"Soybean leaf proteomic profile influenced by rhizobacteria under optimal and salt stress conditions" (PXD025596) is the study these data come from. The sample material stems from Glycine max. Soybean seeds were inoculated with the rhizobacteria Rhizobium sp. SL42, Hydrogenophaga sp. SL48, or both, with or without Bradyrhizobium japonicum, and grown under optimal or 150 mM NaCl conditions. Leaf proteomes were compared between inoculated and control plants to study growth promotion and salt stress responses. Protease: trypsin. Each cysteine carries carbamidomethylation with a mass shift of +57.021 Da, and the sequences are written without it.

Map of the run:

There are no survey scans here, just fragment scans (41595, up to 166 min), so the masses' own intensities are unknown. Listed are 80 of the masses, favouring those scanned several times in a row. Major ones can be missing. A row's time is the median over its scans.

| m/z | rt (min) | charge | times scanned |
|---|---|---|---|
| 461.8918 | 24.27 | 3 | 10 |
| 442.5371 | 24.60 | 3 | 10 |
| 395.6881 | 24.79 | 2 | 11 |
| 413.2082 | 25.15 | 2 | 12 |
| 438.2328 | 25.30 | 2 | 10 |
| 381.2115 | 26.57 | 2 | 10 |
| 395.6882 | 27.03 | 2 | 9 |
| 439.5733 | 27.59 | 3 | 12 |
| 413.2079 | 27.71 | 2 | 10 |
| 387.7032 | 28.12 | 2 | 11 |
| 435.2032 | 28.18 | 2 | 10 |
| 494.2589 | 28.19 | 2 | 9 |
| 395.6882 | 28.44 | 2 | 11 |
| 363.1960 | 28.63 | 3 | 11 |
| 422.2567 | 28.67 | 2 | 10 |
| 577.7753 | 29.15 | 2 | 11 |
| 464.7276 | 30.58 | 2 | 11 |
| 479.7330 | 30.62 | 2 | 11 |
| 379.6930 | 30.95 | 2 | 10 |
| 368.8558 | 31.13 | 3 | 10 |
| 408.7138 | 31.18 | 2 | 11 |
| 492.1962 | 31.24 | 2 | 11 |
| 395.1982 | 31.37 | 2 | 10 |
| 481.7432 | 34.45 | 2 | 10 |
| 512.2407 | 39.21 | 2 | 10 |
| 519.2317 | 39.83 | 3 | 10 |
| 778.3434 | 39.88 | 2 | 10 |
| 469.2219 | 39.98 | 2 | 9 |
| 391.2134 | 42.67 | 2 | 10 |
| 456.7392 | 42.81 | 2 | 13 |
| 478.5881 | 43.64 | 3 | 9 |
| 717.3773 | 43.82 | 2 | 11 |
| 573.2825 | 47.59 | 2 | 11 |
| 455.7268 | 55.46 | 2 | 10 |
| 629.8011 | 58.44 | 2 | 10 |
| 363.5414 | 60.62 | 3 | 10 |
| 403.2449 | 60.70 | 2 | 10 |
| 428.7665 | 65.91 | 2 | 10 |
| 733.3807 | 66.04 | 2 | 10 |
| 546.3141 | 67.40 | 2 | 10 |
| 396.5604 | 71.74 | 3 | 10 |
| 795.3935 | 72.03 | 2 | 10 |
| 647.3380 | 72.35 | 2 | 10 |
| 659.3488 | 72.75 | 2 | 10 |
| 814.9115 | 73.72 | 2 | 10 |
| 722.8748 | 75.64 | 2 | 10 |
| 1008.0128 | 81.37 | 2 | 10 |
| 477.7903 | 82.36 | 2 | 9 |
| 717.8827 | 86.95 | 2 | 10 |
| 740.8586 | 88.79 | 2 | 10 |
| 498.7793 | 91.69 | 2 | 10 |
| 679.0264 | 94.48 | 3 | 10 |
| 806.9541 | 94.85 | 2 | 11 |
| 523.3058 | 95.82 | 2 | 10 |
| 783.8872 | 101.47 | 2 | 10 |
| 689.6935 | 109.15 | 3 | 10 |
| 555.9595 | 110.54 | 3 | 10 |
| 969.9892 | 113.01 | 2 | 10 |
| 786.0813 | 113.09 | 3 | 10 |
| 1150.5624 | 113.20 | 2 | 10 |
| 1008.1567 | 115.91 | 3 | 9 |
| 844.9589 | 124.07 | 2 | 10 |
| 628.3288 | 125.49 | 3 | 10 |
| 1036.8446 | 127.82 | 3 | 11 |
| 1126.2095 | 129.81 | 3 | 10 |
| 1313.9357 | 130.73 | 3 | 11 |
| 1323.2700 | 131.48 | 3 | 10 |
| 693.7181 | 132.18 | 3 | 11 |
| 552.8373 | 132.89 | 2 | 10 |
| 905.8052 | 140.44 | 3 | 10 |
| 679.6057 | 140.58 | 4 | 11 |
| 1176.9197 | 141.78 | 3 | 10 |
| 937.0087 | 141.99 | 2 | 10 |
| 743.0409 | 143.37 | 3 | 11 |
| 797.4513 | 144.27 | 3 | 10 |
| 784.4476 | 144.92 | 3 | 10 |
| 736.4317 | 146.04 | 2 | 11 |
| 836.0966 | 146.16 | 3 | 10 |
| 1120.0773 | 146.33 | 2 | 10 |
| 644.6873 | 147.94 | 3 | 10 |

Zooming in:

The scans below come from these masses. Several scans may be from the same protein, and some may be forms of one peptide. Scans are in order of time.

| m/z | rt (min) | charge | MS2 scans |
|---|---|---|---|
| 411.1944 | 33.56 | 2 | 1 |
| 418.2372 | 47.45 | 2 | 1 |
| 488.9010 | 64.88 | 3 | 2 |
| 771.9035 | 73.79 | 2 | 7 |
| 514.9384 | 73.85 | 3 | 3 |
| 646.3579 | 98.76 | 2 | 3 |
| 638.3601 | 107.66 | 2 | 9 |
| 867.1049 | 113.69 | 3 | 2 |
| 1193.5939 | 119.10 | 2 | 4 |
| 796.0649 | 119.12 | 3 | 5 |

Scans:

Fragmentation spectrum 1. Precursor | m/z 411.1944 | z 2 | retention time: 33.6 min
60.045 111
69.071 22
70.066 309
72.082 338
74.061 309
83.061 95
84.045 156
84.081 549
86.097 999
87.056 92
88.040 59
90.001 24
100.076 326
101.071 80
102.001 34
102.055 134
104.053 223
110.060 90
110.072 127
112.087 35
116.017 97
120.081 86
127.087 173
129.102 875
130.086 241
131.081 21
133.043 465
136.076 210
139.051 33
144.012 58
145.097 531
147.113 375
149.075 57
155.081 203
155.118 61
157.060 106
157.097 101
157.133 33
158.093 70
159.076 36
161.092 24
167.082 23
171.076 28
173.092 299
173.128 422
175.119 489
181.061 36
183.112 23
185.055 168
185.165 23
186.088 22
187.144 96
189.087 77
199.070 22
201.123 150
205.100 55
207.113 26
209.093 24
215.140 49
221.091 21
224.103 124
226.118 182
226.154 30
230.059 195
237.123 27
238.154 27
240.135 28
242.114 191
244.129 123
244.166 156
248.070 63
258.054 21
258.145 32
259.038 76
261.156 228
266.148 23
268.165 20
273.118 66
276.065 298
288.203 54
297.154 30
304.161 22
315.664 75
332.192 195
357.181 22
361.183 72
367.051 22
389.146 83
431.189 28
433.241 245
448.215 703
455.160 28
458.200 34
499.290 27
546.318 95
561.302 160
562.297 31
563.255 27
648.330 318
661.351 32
Candidate: CDLTANK [98%]
Peak labels: 74.061 -> Imm-T, 84.081 -> Imm-K-NH3, 86.097 -> Imm-L/I, 87.056 -> Imm-N, 88.040 -> Imm-D, 129.102 -> y1-H2O, 130.086 -> y1-NH3, 133.043 -> a1, 147.113 -> y1, 244.129 -> y2-NH3, 248.070 -> a2, 258.054 -> b2-H2O, 261.156 -> y2, 276.065 -> b2, 332.192 -> y3, 389.146 -> b3, 433.241 -> y4, 546.318 -> y5, 661.351 -> y6

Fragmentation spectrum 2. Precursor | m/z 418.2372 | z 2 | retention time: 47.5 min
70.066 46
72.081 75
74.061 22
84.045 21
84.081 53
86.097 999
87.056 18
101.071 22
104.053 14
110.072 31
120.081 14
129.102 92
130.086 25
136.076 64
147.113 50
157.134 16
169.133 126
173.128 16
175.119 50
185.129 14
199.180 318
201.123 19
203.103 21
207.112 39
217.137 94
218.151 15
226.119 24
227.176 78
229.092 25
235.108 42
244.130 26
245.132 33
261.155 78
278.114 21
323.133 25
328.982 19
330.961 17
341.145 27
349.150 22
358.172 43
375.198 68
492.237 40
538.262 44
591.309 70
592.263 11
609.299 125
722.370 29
Candidate: LLAYNNK [99%]
Peak labels: 84.081 -> Imm-K-NH3, 86.097 -> Imm-L/I, 87.056 -> Imm-N, 129.102 -> y1-H2O, 130.086 -> y1-NH3, 136.076 -> Imm-Y, 147.113 -> y1, 157.134 -> internal LA-CO, 185.129 -> internal LA, 199.180 -> a2, 207.112 -> internal AY-CO, 227.176 -> b2, 229.092 -> internal NN, 235.108 -> internal AY, 244.130 -> y2-NH3, 261.155 -> y2, 278.114 -> internal YN, 349.150 -> internal AYN, 358.172 -> y3-NH3, 375.198 -> y3, 538.262 -> y4, 609.299 -> y5

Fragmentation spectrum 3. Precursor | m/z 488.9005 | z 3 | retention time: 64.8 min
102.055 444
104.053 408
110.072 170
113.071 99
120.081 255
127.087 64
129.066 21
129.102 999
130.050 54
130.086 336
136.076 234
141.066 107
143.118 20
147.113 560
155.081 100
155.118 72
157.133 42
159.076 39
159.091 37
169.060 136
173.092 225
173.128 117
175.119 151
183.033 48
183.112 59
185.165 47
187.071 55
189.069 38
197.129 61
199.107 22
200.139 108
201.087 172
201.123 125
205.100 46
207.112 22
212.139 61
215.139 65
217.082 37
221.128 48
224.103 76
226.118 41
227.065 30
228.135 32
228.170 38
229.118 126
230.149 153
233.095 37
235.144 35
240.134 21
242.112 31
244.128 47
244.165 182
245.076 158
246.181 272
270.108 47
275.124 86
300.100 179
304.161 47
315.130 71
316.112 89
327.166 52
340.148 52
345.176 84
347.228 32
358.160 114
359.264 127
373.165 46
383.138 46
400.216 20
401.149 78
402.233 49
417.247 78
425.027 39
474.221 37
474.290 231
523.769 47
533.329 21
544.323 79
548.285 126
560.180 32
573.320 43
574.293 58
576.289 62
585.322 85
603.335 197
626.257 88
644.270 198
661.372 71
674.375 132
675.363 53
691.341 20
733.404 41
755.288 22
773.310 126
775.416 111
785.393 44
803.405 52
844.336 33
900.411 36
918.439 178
Candidate: EGMTKDEAEDLVK [99%]
Peak labels: 102.055 -> a1, 104.053 -> Imm-M, 129.102 -> y1-H2O, 130.086 -> y1-NH3, 147.113 -> y1, 159.076 -> a2, 169.060 -> b2-H2O, 187.071 -> b2, 228.170 -> y2-H2O, 246.181 -> y2, 300.100 -> b3-H2O, 316.112 -> internal DEA, 327.166 -> internal TKD-H2O, 340.148 -> internal EDL-H2O, 345.176 -> internal TKD, 358.160 -> internal EDL, 359.264 -> y3, 401.149 -> b4-H2O, 474.221 -> internal TKDE, 474.290 -> y4, 523.769 -> y9(2+), 574.293 -> y10(2+), 585.322 -> y5-H2O, 603.335 -> y5, 644.270 -> b6-H2O, 674.375 -> y6, 773.310 -> b7-H2O, 785.393 -> y7-H2O, 803.405 -> y7, 844.336 -> b8-H2O, 918.439 -> y8

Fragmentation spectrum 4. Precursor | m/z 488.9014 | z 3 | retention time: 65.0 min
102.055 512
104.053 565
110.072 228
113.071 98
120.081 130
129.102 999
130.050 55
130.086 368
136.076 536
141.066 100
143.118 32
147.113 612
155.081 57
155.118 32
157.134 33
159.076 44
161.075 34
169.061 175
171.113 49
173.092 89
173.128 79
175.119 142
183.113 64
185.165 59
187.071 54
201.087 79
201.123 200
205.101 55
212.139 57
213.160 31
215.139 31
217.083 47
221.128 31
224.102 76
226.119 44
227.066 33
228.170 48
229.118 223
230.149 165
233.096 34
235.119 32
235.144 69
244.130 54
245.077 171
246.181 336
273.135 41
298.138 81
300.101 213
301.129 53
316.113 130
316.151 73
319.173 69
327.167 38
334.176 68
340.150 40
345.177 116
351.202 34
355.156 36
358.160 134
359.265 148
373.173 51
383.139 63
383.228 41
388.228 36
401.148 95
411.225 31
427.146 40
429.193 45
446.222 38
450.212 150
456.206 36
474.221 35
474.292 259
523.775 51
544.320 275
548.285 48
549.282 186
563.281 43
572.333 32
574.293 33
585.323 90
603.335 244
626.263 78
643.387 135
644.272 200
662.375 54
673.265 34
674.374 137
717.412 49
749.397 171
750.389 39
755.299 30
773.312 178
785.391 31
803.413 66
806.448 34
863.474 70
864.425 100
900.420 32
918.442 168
Same precursor as scan 3 and at about the same time. Recurring here: that scan's y3, y4, y5, y6, y7, y8, y9(2+) and y10(2+).
Candidate: EGMTKDEAEDLVK [99%]
Peak labels: 102.055 -> a1, 104.053 -> Imm-M, 129.102 -> y1-H2O, 130.086 -> y1-NH3, 147.113 -> y1, 159.076 -> a2, 169.061 -> b2-H2O, 187.071 -> b2, 228.170 -> y2-H2O, 246.181 -> y2, 300.101 -> b3-H2O, 316.113 -> internal DEA, 327.167 -> internal TKD-H2O, 340.150 -> internal EDL-H2O, 345.177 -> internal TKD, 358.160 -> internal EDL, 359.265 -> y3, 373.173 -> internal KDE, 401.148 -> b4-H2O, 474.221 -> internal TKDE, 474.292 -> y4, 523.775 -> y9(2+), 574.293 -> y10(2+), 585.323 -> y5-H2O, 603.335 -> y5, 644.272 -> b6-H2O, 674.374 -> y6, 773.312 -> b7-H2O, 803.413 -> y7, 918.442 -> y8
Further peaks fit a co-eluting peptide: LDSLVMGSR [z=2] - 175.119 -> y1, 229.118 -> b2, 316.151 -> b3, 319.173 -> y3, 450.212 -> y4, 549.282 -> y5, 749.397 -> y7, 864.425 -> y8

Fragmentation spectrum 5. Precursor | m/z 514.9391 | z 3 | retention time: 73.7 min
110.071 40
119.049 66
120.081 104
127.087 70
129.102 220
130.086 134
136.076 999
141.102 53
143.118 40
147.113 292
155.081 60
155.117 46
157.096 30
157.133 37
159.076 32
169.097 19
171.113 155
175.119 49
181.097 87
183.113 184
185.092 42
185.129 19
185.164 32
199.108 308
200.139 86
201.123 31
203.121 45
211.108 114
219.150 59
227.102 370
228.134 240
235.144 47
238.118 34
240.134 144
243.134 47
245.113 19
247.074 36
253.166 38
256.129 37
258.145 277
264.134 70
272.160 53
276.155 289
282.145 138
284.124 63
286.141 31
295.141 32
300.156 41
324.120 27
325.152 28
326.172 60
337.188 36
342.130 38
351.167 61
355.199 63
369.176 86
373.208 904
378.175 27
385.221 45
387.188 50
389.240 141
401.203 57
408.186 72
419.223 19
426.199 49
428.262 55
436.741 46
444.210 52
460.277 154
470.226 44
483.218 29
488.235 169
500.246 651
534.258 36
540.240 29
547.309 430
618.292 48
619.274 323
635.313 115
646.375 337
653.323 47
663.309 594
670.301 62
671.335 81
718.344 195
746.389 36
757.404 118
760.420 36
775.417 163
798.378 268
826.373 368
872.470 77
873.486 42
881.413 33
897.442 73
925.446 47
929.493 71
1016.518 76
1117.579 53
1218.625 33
Candidate: INPTTSGPEVSALEK [99%]
Peak labels: 129.102 -> y1-H2O, 130.086 -> y1-NH3, 147.113 -> y1, 200.139 -> a2, 211.108 -> b2-NH3, 228.134 -> b2, 258.145 -> y2-H2O, 272.160 -> internal SAL, 276.155 -> y2, 282.145 -> internal PTT-H2O, 284.124 -> internal GPE, 300.156 -> internal PTT, 326.172 -> internal PEV, 387.188 -> internal PTTS, 389.240 -> y3, 401.203 -> internal SALE, 436.741 -> y8(2+), 444.210 -> internal PTTSG, 460.277 -> y4, 500.246 -> y10-NH3(2+), 547.309 -> y5, 646.375 -> y6, 653.323 -> b7-H2O, 671.335 -> b7, 757.404 -> y7-H2O, 775.417 -> y7, 872.470 -> y8, 897.442 -> b9, 929.493 -> y9, 1016.518 -> y10, 1117.579 -> y11, 1218.625 -> y12
Further peaks fit a co-eluting peptide: LRDDYYVMDPEK [z=3] - 373.208 -> y3, 385.221 -> b3, 488.235 -> y4, 619.274 -> y5, 663.309 -> b5, 718.344 -> y6, 826.373 -> b6, 881.413 -> y7, 925.446 -> b7

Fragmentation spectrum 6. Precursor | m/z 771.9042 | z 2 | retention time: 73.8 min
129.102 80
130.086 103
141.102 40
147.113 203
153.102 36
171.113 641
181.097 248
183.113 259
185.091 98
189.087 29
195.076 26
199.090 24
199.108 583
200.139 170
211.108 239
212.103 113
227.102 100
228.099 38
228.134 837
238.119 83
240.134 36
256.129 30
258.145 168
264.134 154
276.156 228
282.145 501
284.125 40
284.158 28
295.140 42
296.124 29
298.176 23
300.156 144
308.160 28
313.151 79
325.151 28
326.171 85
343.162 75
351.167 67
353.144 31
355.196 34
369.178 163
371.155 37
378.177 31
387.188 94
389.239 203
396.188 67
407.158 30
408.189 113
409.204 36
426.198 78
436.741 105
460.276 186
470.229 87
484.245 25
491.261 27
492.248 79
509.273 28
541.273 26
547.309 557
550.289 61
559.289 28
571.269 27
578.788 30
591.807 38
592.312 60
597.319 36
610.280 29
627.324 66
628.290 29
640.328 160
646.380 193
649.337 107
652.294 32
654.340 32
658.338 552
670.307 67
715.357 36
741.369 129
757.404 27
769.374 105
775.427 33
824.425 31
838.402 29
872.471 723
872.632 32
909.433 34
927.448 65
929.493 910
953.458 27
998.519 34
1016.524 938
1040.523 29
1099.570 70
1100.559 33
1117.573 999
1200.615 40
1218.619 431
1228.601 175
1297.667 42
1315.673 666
The same neutral mass as scan 5, at another charge and at about the same time. The peaks in common include that scan's y5, y6, y8, y8(2+), y9, y10, y11 and y12.
Candidate: INPTTSGPEVSALEK [99%]
Peak labels: 129.102 -> y1-H2O, 130.086 -> y1-NH3, 147.113 -> y1, 171.113 -> internal PT-CO, 181.097 -> internal PT-H2O, 189.087 -> internal TS, 199.108 -> internal PT, 200.139 -> a2, 211.108 -> b2-NH3, 212.103 -> internal NP, 227.102 -> internal PE, 228.134 -> b2, 258.145 -> y2-H2O, 276.156 -> y2, 282.145 -> internal PTT-H2O, 284.125 -> internal GPE, 295.140 -> internal NPT-H2O, 300.156 -> internal PTT, 308.160 -> b3-NH3, 313.151 -> internal NPT, 326.171 -> internal PEV, 343.162 -> internal TSGP, 371.155 -> internal SGPE, 387.188 -> internal PTTS, 389.239 -> y3, 409.204 -> b4-NH3, 436.741 -> y8(2+), 460.276 -> y4, 509.273 -> b5-H2O, 547.309 -> y5, 550.289 -> y11-H2O(2+), 559.289 -> y11(2+), 597.319 -> internal PEVSAL, 646.380 -> y6, 649.337 -> y13-H2O(2+), 658.338 -> y13(2+), 715.357 -> y14(2+), 757.404 -> y7-H2O, 872.471 -> y8, 929.493 -> y9, 998.519 -> y10-H2O, 1016.524 -> y10, 1099.570 -> y11-H2O, 1117.573 -> y11, 1200.615 -> y12-H2O, 1218.619 -> y12, 1297.667 -> y13-H2O, 1315.673 -> y13

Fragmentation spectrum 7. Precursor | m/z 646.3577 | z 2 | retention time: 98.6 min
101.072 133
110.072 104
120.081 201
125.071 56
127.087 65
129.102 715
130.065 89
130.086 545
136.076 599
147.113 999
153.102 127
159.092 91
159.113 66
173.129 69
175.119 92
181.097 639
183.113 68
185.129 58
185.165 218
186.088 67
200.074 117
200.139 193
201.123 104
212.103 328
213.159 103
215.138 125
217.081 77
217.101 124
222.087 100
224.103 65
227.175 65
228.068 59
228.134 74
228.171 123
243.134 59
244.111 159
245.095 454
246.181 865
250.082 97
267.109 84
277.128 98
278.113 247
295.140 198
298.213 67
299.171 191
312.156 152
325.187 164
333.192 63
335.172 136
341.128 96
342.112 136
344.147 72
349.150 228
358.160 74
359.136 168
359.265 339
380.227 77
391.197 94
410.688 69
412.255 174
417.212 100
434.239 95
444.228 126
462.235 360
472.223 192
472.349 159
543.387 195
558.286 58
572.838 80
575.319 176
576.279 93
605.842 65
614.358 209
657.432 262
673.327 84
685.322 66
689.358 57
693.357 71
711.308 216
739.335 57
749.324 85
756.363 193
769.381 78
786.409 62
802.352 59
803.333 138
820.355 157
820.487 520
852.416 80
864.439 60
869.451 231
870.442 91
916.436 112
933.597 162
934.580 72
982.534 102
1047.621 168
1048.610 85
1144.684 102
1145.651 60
Candidate: M[Oxidation]PNIYNALIVK [99%]
Peak labels: 129.102 -> y1-H2O, 130.086 -> y1-NH3, 136.076 -> Imm-Y, 147.113 -> y1, 181.097 -> b2-CH4SO, 217.101 -> a2, 228.171 -> y2-H2O, 245.095 -> b2, 246.181 -> y2, 295.140 -> b3-CH4SO, 298.213 -> internal ALI, 299.171 -> internal NAL, 325.187 -> internal PNI, 341.128 -> b3-H2O, 342.112 -> b3-NH3, 349.150 -> internal YNA, 359.136 -> b3, 359.265 -> y3, 391.197 -> internal NIY, 412.255 -> internal NALI, 444.228 -> a4, 462.235 -> internal IYNA, 472.223 -> b4, 472.349 -> y4, 543.387 -> y5, 572.838 -> y10(2+), 614.358 -> parent-CH4SO(2+), 657.432 -> y6, 673.327 -> internal PNIYNA, 749.324 -> b6, 756.363 -> b7-CH4SO, 802.352 -> b7-H2O, 803.333 -> b7-NH3, 820.355 -> b7, 820.487 -> y7, 869.451 -> b8-CH4SO, 916.436 -> b8-NH3, 982.534 -> b9-CH4SO, 1047.621 -> y9, 1144.684 -> y10

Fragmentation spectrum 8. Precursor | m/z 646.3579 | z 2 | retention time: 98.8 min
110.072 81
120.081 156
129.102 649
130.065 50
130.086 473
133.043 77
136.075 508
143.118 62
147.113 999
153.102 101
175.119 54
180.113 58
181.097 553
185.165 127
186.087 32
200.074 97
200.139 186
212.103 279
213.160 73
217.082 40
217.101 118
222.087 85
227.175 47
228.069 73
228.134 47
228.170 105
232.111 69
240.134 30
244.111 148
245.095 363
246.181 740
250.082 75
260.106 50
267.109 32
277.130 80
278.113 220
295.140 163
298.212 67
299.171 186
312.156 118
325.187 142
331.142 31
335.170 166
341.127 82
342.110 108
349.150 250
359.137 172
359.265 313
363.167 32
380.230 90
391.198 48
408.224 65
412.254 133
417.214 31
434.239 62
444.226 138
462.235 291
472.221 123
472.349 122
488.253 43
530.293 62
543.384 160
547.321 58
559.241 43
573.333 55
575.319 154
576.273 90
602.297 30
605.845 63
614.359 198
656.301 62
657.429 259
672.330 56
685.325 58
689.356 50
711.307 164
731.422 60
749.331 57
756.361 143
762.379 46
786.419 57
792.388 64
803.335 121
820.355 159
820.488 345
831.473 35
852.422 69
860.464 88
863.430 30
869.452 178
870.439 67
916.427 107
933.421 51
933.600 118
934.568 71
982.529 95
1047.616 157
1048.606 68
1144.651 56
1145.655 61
Same precursor as scan 7 and at about the same time. Shared peaks include scan 7's y1, y2, y3, y4, y5, y6, y7 and y9.
Candidate: M[Oxidation]PNIYNALIVK [99%]
Peak labels: 129.102 -> y1-H2O, 130.086 -> y1-NH3, 136.075 -> Imm-Y, 147.113 -> y1, 181.097 -> b2-CH4SO, 185.165 -> internal IV-CO, 186.087 -> internal NA, 200.139 -> internal NI-CO, 212.103 -> internal PN, 213.160 -> internal IV, 217.101 -> a2, 227.175 -> internal LI, 228.134 -> internal NI, 228.170 -> y2-H2O, 245.095 -> b2, 246.181 -> y2, 278.113 -> internal YN, 295.140 -> b3-CH4SO, 298.212 -> internal ALI, 299.171 -> internal NAL, 325.187 -> internal PNI, 331.142 -> a3, 341.127 -> b3-H2O, 342.110 -> b3-NH3, 349.150 -> internal YNA, 359.137 -> b3, 359.265 -> y3, 391.198 -> internal NIY, 408.224 -> b4-CH4SO, 412.254 -> internal NALI, 444.226 -> a4, 462.235 -> internal IYNA, 472.221 -> b4, 472.349 -> y4, 488.253 -> internal PNIY, 543.384 -> y5, 614.359 -> parent-CH4SO(2+), 657.429 -> y6, 685.325 -> b6-CH4SO, 749.331 -> b6, 756.361 -> b7-CH4SO, 803.335 -> b7-NH3, 820.355 -> b7, 820.488 -> y7, 869.452 -> b8-CH4SO, 916.427 -> b8-NH3, 982.529 -> b9-CH4SO, 1047.616 -> y9

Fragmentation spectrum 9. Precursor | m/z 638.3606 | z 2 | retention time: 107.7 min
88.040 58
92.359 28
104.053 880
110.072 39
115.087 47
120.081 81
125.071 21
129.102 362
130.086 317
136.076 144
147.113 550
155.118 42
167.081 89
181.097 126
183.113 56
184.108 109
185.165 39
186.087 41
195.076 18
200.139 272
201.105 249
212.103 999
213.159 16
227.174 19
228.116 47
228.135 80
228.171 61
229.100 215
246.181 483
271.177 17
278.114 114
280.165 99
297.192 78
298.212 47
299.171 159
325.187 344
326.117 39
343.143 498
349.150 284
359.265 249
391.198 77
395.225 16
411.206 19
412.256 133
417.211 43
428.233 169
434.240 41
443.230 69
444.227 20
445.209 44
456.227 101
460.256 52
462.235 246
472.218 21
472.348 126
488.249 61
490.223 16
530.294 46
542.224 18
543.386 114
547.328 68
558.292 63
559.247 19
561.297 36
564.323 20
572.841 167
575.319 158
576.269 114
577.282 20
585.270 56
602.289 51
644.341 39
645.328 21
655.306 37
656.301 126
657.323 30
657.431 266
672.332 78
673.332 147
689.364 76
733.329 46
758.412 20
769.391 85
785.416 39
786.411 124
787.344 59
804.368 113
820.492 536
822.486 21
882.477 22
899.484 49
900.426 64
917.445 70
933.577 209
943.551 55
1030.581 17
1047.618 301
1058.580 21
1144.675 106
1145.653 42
Compared with scan 7, this peptide measures about 15.99 Da lighter. The peaks in common include scan 7's y3, y4, y5, y6, y7, y9, y10 and y10(2+). Shifted by that mass: that scan's b2 to 229.100, b3 to 343.143, b4 to 456.227, b6 to 733.329, b7 to 804.368.
Candidate: MPNIYNALIVK [99%]
Peak labels: 104.053 -> Imm-M, 129.102 -> y1-H2O, 130.086 -> y1-NH3, 136.076 -> Imm-Y, 147.113 -> y1, 184.108 -> internal PN-CO, 185.165 -> internal IV-CO, 186.087 -> internal NA, 200.139 -> internal NI-CO, 201.105 -> a2, 212.103 -> internal PN, 213.159 -> internal IV, 227.174 -> internal LI, 228.135 -> internal NI, 228.171 -> y2-H2O, 229.100 -> b2, 246.181 -> y2, 278.114 -> internal YN, 298.212 -> internal ALI, 299.171 -> internal NAL, 325.187 -> internal PNI, 326.117 -> b3-NH3, 343.143 -> b3, 349.150 -> internal YNA, 359.265 -> y3, 391.198 -> internal NIY, 412.256 -> internal NALI, 428.233 -> a4, 456.227 -> b4, 462.235 -> internal IYNA, 472.348 -> y4, 488.249 -> internal PNIY, 543.386 -> y5, 564.323 -> y10-NH3(2+), 572.841 -> y10(2+), 602.289 -> internal PNIYN, 657.431 -> y6, 673.332 -> internal PNIYNA, 733.329 -> b6, 787.344 -> b7-NH3, 804.368 -> b7, 820.492 -> y7, 900.426 -> b8-NH3, 933.577 -> y8, 1047.618 -> y9, 1144.675 -> y10

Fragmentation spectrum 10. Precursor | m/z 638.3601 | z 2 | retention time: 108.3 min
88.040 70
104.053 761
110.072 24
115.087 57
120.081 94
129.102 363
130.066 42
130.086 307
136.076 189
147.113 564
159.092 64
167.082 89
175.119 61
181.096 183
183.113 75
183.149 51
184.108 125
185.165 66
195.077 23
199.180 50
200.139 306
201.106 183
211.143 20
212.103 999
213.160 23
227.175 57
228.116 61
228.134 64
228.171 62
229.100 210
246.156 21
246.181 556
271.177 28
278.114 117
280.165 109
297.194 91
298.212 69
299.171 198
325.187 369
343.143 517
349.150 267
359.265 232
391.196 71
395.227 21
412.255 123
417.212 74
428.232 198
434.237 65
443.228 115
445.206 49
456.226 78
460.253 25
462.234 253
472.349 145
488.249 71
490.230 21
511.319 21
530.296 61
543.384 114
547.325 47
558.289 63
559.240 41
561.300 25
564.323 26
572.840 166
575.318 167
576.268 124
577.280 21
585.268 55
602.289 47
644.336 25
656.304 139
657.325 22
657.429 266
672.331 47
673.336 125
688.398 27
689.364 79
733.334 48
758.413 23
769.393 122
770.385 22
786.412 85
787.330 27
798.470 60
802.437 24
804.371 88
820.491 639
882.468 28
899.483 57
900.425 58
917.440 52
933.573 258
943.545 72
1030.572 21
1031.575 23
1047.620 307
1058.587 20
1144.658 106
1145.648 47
The same precursor as scan 9. Recurring here: scan 9's y4, y5, y6, y7, y8, y9, y10 and y10(2+).
Candidate: MPNIYNALIVK [99%]
Peak labels: 104.053 -> Imm-M, 129.102 -> y1-H2O, 130.086 -> y1-NH3, 136.076 -> Imm-Y, 147.113 -> y1, 184.108 -> internal PN-CO, 185.165 -> internal IV-CO, 199.180 -> internal LI-CO, 200.139 -> internal NI-CO, 201.106 -> a2, 212.103 -> internal PN, 213.160 -> internal IV, 227.175 -> internal LI, 228.134 -> internal NI, 228.171 -> y2-H2O, 229.100 -> b2, 246.181 -> y2, 278.114 -> internal YN, 298.212 -> internal ALI, 299.171 -> internal NAL, 325.187 -> internal PNI, 343.143 -> b3, 349.150 -> internal YNA, 359.265 -> y3, 391.196 -> internal NIY, 412.255 -> internal NALI, 428.232 -> a4, 456.226 -> b4, 462.234 -> internal IYNA, 472.349 -> y4, 488.249 -> internal PNIY, 543.384 -> y5, 564.323 -> y10-NH3(2+), 572.840 -> y10(2+), 602.289 -> internal PNIYN, 657.429 -> y6, 733.334 -> b6, 804.371 -> b7, 820.491 -> y7, 900.425 -> b8-NH3, 933.573 -> y8, 1047.620 -> y9, 1144.658 -> y10

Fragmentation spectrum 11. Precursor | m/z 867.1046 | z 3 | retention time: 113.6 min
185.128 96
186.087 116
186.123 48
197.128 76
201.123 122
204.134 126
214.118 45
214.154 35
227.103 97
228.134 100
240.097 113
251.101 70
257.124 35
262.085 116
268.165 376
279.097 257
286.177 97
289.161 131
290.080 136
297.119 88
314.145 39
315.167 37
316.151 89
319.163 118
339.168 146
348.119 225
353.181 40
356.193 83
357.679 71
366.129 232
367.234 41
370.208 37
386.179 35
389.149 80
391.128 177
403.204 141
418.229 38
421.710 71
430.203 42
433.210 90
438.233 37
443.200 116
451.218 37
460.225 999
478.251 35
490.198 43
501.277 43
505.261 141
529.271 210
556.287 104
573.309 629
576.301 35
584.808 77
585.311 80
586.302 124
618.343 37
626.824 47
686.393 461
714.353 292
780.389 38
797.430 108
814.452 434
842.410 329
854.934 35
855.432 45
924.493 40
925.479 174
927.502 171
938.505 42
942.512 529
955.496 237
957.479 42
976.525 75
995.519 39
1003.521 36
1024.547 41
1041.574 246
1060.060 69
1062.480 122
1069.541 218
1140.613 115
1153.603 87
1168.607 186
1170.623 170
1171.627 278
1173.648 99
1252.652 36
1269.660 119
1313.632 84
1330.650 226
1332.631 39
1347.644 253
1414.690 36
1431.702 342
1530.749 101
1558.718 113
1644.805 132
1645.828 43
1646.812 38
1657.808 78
Candidate: GRDTVGQQINVTCEVQQLLGNNR [99%]
Peak labels: 186.087 -> internal GQ, 186.123 -> internal NV-CO, 201.123 -> internal TV, 214.118 -> internal NV, 228.134 -> internal IN, 257.124 -> internal QQ, 262.085 -> internal TC, 289.161 -> y2, 290.080 -> internal CE, 314.145 -> internal GQQ, 315.167 -> internal NVT, 316.151 -> internal DTV, 356.193 -> internal QIN, 357.679 -> b7(2+), 370.208 -> internal QQI, 386.179 -> y3-NH3, 389.149 -> internal CEV, 391.128 -> internal TCE, 403.204 -> y3, 421.710 -> b8(2+), 430.203 -> b4, 443.200 -> y4-NH3, 460.225 -> y4, 478.251 -> b9(2+), 490.198 -> internal VTCE, 501.277 -> a5, 529.271 -> b5, 556.287 -> y5-NH3, 573.309 -> y5, 576.301 -> b11-NH3(2+), 584.808 -> b11(2+), 585.311 -> b11(2+) isotope, 626.824 -> b12-NH3(2+), 686.393 -> y6, 714.353 -> b7, 797.430 -> y7-NH3, 814.452 -> y7, 842.410 -> b8, 925.479 -> y8-NH3, 927.502 -> a9, 942.512 -> y8, 955.496 -> b9, 1024.547 -> y9-NH3, 1041.574 -> y9, 1069.541 -> b10, 1140.613 -> a11, 1153.603 -> y10-NH3, 1168.607 -> b11, 1170.623 -> y10, 1269.660 -> b12, 1313.632 -> y11-NH3, 1330.650 -> y11, 1431.702 -> y12, 1530.749 -> y13, 1558.718 -> b14, 1644.805 -> y14, 1657.808 -> b15
Further peaks fit a co-eluting peptide: YDSILGTFDADVKPVGSNVISVDGK [z=3] - 204.134 -> y2, 279.097 -> b2, 319.163 -> y3, 366.129 -> b3, 418.229 -> y4, 505.261 -> y5, 618.343 -> y6, 1171.627 -> y12

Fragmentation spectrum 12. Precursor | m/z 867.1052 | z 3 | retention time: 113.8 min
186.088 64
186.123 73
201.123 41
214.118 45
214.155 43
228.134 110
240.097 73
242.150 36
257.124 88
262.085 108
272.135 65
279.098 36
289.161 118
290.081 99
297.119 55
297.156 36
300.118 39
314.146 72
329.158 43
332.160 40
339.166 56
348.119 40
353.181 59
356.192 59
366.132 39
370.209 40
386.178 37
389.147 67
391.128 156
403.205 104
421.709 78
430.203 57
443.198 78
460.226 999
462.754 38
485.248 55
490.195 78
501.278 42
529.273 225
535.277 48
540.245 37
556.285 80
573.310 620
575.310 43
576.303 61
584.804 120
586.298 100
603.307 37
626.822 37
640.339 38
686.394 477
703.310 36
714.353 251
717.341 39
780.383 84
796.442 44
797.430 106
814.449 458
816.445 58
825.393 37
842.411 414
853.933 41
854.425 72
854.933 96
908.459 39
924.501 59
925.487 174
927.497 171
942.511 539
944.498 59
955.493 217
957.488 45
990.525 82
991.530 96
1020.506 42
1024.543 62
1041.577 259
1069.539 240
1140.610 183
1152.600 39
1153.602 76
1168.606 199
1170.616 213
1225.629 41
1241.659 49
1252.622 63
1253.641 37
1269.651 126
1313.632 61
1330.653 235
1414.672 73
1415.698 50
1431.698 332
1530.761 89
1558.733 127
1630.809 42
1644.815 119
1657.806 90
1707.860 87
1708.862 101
Same precursor as scan 11 and at about the same time. Shared peaks include scan 11's y7, y8, y9, y10, y11, y12, y13 and y14.
Candidate: GRDTVGQQINVTCEVQQLLGNNR [99%]
Peak labels: 186.088 -> internal GQ, 186.123 -> internal NV-CO, 201.123 -> internal TV, 214.118 -> internal NV, 214.155 -> internal QI-CO, 228.134 -> internal IN, 242.150 -> internal QI, 257.124 -> internal QQ, 262.085 -> internal TC, 272.135 -> y2-NH3, 289.161 -> y2, 290.081 -> internal CE, 314.146 -> internal GQQ, 329.158 -> b3, 356.192 -> internal QIN, 370.209 -> internal QQI, 386.178 -> y3-NH3, 389.147 -> internal CEV, 391.128 -> internal TCE, 403.205 -> y3, 421.709 -> b8(2+), 430.203 -> b4, 443.198 -> y4-NH3, 460.226 -> y4, 490.195 -> internal VTCE, 501.278 -> a5, 529.273 -> b5, 535.277 -> b10(2+), 556.285 -> y5-NH3, 573.310 -> y5, 584.804 -> b11(2+), 586.298 -> b6, 626.822 -> b12-NH3(2+), 686.394 -> y6, 714.353 -> b7, 797.430 -> y7-NH3, 814.449 -> y7, 825.393 -> b8-NH3, 842.411 -> b8, 925.487 -> y8-NH3, 927.497 -> a9, 942.511 -> y8, 955.493 -> b9, 1024.543 -> y9-NH3, 1041.577 -> y9, 1069.539 -> b10, 1140.610 -> a11, 1152.600 -> y10-H2O, 1153.602 -> y10-NH3, 1168.606 -> b11, 1170.616 -> y10, 1241.659 -> a12, 1252.622 -> b12-NH3, 1269.651 -> b12, 1313.632 -> y11-NH3, 1330.653 -> y11, 1414.672 -> y12-NH3, 1431.698 -> y12, 1530.761 -> y13, 1558.733 -> b14, 1644.815 -> y14, 1657.806 -> b15

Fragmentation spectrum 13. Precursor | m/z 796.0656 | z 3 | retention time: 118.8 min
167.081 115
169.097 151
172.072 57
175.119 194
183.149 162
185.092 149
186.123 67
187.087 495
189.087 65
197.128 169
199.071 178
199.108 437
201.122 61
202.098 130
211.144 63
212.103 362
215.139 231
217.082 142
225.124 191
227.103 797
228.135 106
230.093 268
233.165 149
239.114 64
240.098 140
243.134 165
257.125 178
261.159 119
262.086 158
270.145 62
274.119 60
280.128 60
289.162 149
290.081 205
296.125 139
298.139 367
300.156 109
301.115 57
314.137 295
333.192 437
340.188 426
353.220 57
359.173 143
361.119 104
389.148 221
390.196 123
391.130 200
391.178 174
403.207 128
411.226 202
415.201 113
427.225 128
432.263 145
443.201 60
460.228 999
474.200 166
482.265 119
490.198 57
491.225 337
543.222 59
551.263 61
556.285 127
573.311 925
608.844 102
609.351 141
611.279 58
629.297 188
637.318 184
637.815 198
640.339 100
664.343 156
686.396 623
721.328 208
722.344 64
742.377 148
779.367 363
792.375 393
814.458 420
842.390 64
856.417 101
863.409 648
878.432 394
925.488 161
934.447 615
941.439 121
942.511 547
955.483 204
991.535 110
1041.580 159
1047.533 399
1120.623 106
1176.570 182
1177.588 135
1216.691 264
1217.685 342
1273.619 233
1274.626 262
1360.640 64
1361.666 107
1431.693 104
Against scan 11, this peptide measures about 213.12 Da lighter. The peaks in common include scan 11's y3, y4, y5, y6, y7, y8, y9 and y12. Shifted by that mass: that scan's b4 to 217.082 (b2 here), b8 to 629.297 (b6 here), b9 to 742.377 (b7 here), b10 to 856.417 (b8 here), b11 to 955.483 (b9 here).
Candidate: DTVGQQINVTCEVQQLLGNNR [99%]
Peak labels: 175.119 -> y1, 189.087 -> a2, 199.071 -> b2-H2O, 217.082 -> b2, 289.162 -> y2, 298.139 -> b3-H2O, 389.148 -> internal CEV, 391.130 -> internal TCE, 403.207 -> y3, 443.201 -> y4-NH3, 460.228 -> y4, 490.198 -> internal VTCE, 556.285 -> y5-NH3, 573.311 -> y5, 611.279 -> b6-H2O, 629.297 -> b6, 686.396 -> y6, 742.377 -> b7, 814.458 -> y7, 856.417 -> b8, 925.488 -> y8-NH3, 942.511 -> y8, 955.483 -> b9, 1041.580 -> y9, 1431.693 -> y12

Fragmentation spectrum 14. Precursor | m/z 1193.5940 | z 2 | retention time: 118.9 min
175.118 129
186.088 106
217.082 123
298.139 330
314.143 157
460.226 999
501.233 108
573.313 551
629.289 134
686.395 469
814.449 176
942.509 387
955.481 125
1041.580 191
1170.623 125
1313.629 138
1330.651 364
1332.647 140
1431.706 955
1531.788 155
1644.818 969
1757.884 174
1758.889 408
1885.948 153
Same neutral mass as scan 13, in a different charge state and at about the same time. The peaks in common include scan 13's y1, y4, y5, y6, y7, y8, y9 and y12.
Candidate: DTVGQQINVTCEVQQLLGNNR [99%]
Peak labels: 175.118 -> y1, 186.088 -> internal GQ, 217.082 -> b2, 298.139 -> b3-H2O, 460.226 -> y4, 501.233 -> b5, 573.313 -> y5, 629.289 -> b6, 686.395 -> y6, 814.449 -> y7, 942.509 -> y8, 955.481 -> b9, 1041.580 -> y9, 1170.623 -> y10, 1313.629 -> y11-NH3, 1330.651 -> y11, 1431.706 -> y12, 1644.818 -> y14, 1757.884 -> y15, 1885.948 -> y16

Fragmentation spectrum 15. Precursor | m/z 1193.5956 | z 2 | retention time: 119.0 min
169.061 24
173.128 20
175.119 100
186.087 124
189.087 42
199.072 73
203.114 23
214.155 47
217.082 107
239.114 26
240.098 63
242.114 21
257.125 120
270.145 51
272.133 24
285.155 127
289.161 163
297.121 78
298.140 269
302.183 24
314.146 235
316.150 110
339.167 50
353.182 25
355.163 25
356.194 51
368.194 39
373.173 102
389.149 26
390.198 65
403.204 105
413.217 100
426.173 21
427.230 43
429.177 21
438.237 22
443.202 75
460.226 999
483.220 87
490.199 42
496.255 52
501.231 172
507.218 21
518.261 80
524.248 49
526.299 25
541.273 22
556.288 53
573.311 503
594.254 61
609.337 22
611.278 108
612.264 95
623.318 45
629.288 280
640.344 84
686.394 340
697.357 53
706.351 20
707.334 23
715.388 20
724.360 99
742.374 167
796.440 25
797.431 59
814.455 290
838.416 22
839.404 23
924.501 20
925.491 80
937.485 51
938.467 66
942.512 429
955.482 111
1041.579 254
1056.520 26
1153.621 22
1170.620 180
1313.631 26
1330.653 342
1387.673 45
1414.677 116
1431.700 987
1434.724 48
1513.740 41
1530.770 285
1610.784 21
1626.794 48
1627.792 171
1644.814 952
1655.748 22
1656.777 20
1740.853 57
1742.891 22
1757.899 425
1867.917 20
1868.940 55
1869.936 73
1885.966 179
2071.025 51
The same neutral mass as scan 13, at another charge and at about the same time. The peaks in common include that scan's y3, y4, y5, y6, y7, y8, y9 and y12.
Candidate: DTVGQQINVTCEVQQLLGNNR [99%]
Peak labels: 175.119 -> y1, 186.087 -> internal GQ, 189.087 -> a2, 199.072 -> b2-H2O, 217.082 -> b2, 257.125 -> internal QQ, 272.133 -> y2-NH3, 285.155 -> internal VGQ, 289.161 -> y2, 298.140 -> b3-H2O, 314.146 -> internal GQQ, 316.150 -> b3, 355.163 -> b4-H2O, 356.194 -> internal QIN, 373.173 -> b4, 389.149 -> internal CEV, 403.204 -> y3, 413.217 -> internal VGQQ, 427.230 -> internal GQQI, 443.202 -> y4-NH3, 460.226 -> y4, 483.220 -> b5-H2O, 490.199 -> internal VTCE, 501.231 -> b5, 556.288 -> y5-NH3, 573.311 -> y5, 611.278 -> b6-H2O, 612.264 -> b6-NH3, 629.288 -> b6, 686.394 -> y6, 724.360 -> b7-H2O, 742.374 -> b7, 797.431 -> y7-NH3, 814.455 -> y7, 925.491 -> y8-NH3, 938.467 -> b9-NH3, 942.512 -> y8, 955.482 -> b9, 1041.579 -> y9, 1170.620 -> y10, 1313.631 -> y11-NH3, 1330.653 -> y11, 1414.677 -> y12-NH3, 1431.700 -> y12, 1513.740 -> y13-NH3, 1530.770 -> y13, 1626.794 -> y14-H2O, 1627.792 -> y14-NH3, 1644.814 -> y14, 1757.899 -> y15, 1868.940 -> y16-NH3, 1869.936 -> y16-NH3 isotope, 1885.966 -> y16, 2071.025 -> y18

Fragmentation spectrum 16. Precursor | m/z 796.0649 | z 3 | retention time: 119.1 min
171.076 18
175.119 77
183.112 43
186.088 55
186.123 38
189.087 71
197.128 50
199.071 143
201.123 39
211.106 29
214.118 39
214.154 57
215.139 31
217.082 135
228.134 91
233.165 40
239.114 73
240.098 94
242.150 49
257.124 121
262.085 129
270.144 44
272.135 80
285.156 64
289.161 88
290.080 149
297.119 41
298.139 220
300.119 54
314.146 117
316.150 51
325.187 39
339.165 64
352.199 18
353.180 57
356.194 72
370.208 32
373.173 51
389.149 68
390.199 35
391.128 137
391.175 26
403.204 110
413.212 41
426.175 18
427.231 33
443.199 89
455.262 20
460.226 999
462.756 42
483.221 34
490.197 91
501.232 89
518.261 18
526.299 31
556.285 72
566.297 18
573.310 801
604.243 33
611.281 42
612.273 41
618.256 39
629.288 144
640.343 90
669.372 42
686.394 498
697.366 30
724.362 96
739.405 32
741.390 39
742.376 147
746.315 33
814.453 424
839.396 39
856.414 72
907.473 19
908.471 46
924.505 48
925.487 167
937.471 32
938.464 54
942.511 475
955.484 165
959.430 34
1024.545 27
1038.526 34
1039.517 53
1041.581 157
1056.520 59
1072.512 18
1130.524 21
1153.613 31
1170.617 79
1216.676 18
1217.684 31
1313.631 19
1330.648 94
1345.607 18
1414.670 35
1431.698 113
Same neutral mass as scan 14, at another charge and at about the same time. Shared peaks include scan 14's y5, y6, y7, y8, y9, y10, y11 and y12.
Candidate: DTVGQQINVTCEVQQLLGNNR [99%]
Peak labels: 175.119 -> y1, 183.112 -> internal TV-H2O, 186.088 -> internal GQ, 186.123 -> internal NV-CO, 189.087 -> a2, 199.071 -> b2-H2O, 201.123 -> internal TV, 214.118 -> internal NV, 214.154 -> internal QI-CO, 217.082 -> b2, 228.134 -> internal IN, 242.150 -> internal QI, 257.124 -> internal QQ, 262.085 -> internal TC, 272.135 -> y2-NH3, 285.156 -> internal VGQ, 289.161 -> y2, 290.080 -> internal CE, 298.139 -> b3-H2O, 314.146 -> internal GQQ, 316.150 -> b3, 356.194 -> internal QIN, 370.208 -> internal QQI, 373.173 -> b4, 389.149 -> internal CEV, 391.128 -> internal TCE, 403.204 -> y3, 413.212 -> internal VGQQ, 427.231 -> internal GQQI, 443.199 -> y4-NH3, 455.262 -> internal QINV, 460.226 -> y4, 483.221 -> b5-H2O, 490.197 -> internal VTCE, 501.232 -> b5, 556.285 -> y5-NH3, 573.310 -> y5, 611.281 -> b6-H2O, 629.288 -> b6, 669.372 -> y6-NH3, 686.394 -> y6, 724.362 -> b7-H2O, 742.376 -> b7, 814.453 -> y7, 839.396 -> b8-NH3, 856.414 -> b8, 925.487 -> y8-NH3, 937.471 -> b9-H2O, 938.464 -> b9-NH3, 942.511 -> y8, 955.484 -> b9, 1024.545 -> y9-NH3, 1038.526 -> b10-H2O, 1041.581 -> y9, 1170.617 -> y10, 1313.631 -> y11-NH3, 1330.648 -> y11, 1345.607 -> b12, 1414.670 -> y12-NH3, 1431.698 -> y12

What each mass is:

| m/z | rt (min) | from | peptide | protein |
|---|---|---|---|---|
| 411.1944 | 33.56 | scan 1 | CDLTANK | Uncharacterized protein (C6T9G0) |
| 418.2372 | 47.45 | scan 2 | LLAYNNK | Proteasome subunit beta (I1K964) |
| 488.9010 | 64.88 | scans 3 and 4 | EGMTKDEAEDLVK | Proteasome subunit beta (I1K964) |
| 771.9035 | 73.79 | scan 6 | INPTTSGPEVSALEK | atpB |
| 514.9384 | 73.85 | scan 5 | INPTTSGPEVSALEK | atpB |
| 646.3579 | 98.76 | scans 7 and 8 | M[Oxidation]PNIYNALIVK | atpB |
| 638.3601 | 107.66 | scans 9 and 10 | MPNIYNALIVK | atpB |
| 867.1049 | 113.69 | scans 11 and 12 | GRDTVGQQINVTCEVQQLLGNNR | atpB |
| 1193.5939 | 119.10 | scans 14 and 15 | DTVGQQINVTCEVQQLLGNNR | atpB |
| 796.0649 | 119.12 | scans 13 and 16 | DTVGQQINVTCEVQQLLGNNR | atpB |

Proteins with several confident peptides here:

- Scans 2, 3 and 4: 2 peptides of Proteasome subunit beta (GLYMA_06G078500, I1K964). These scans cover residues 99-105 and 159-171 of its 233 residues.
- Scans 5, 6, 7, 8, 9, 10, 11, 12, 13, 14, 15 and 16: 4 peptides of ATP synthase subunit beta, chloroplastic (atpB, Q2PMV0). These scans cover residues 3-17 and 40-73 of its 498 residues.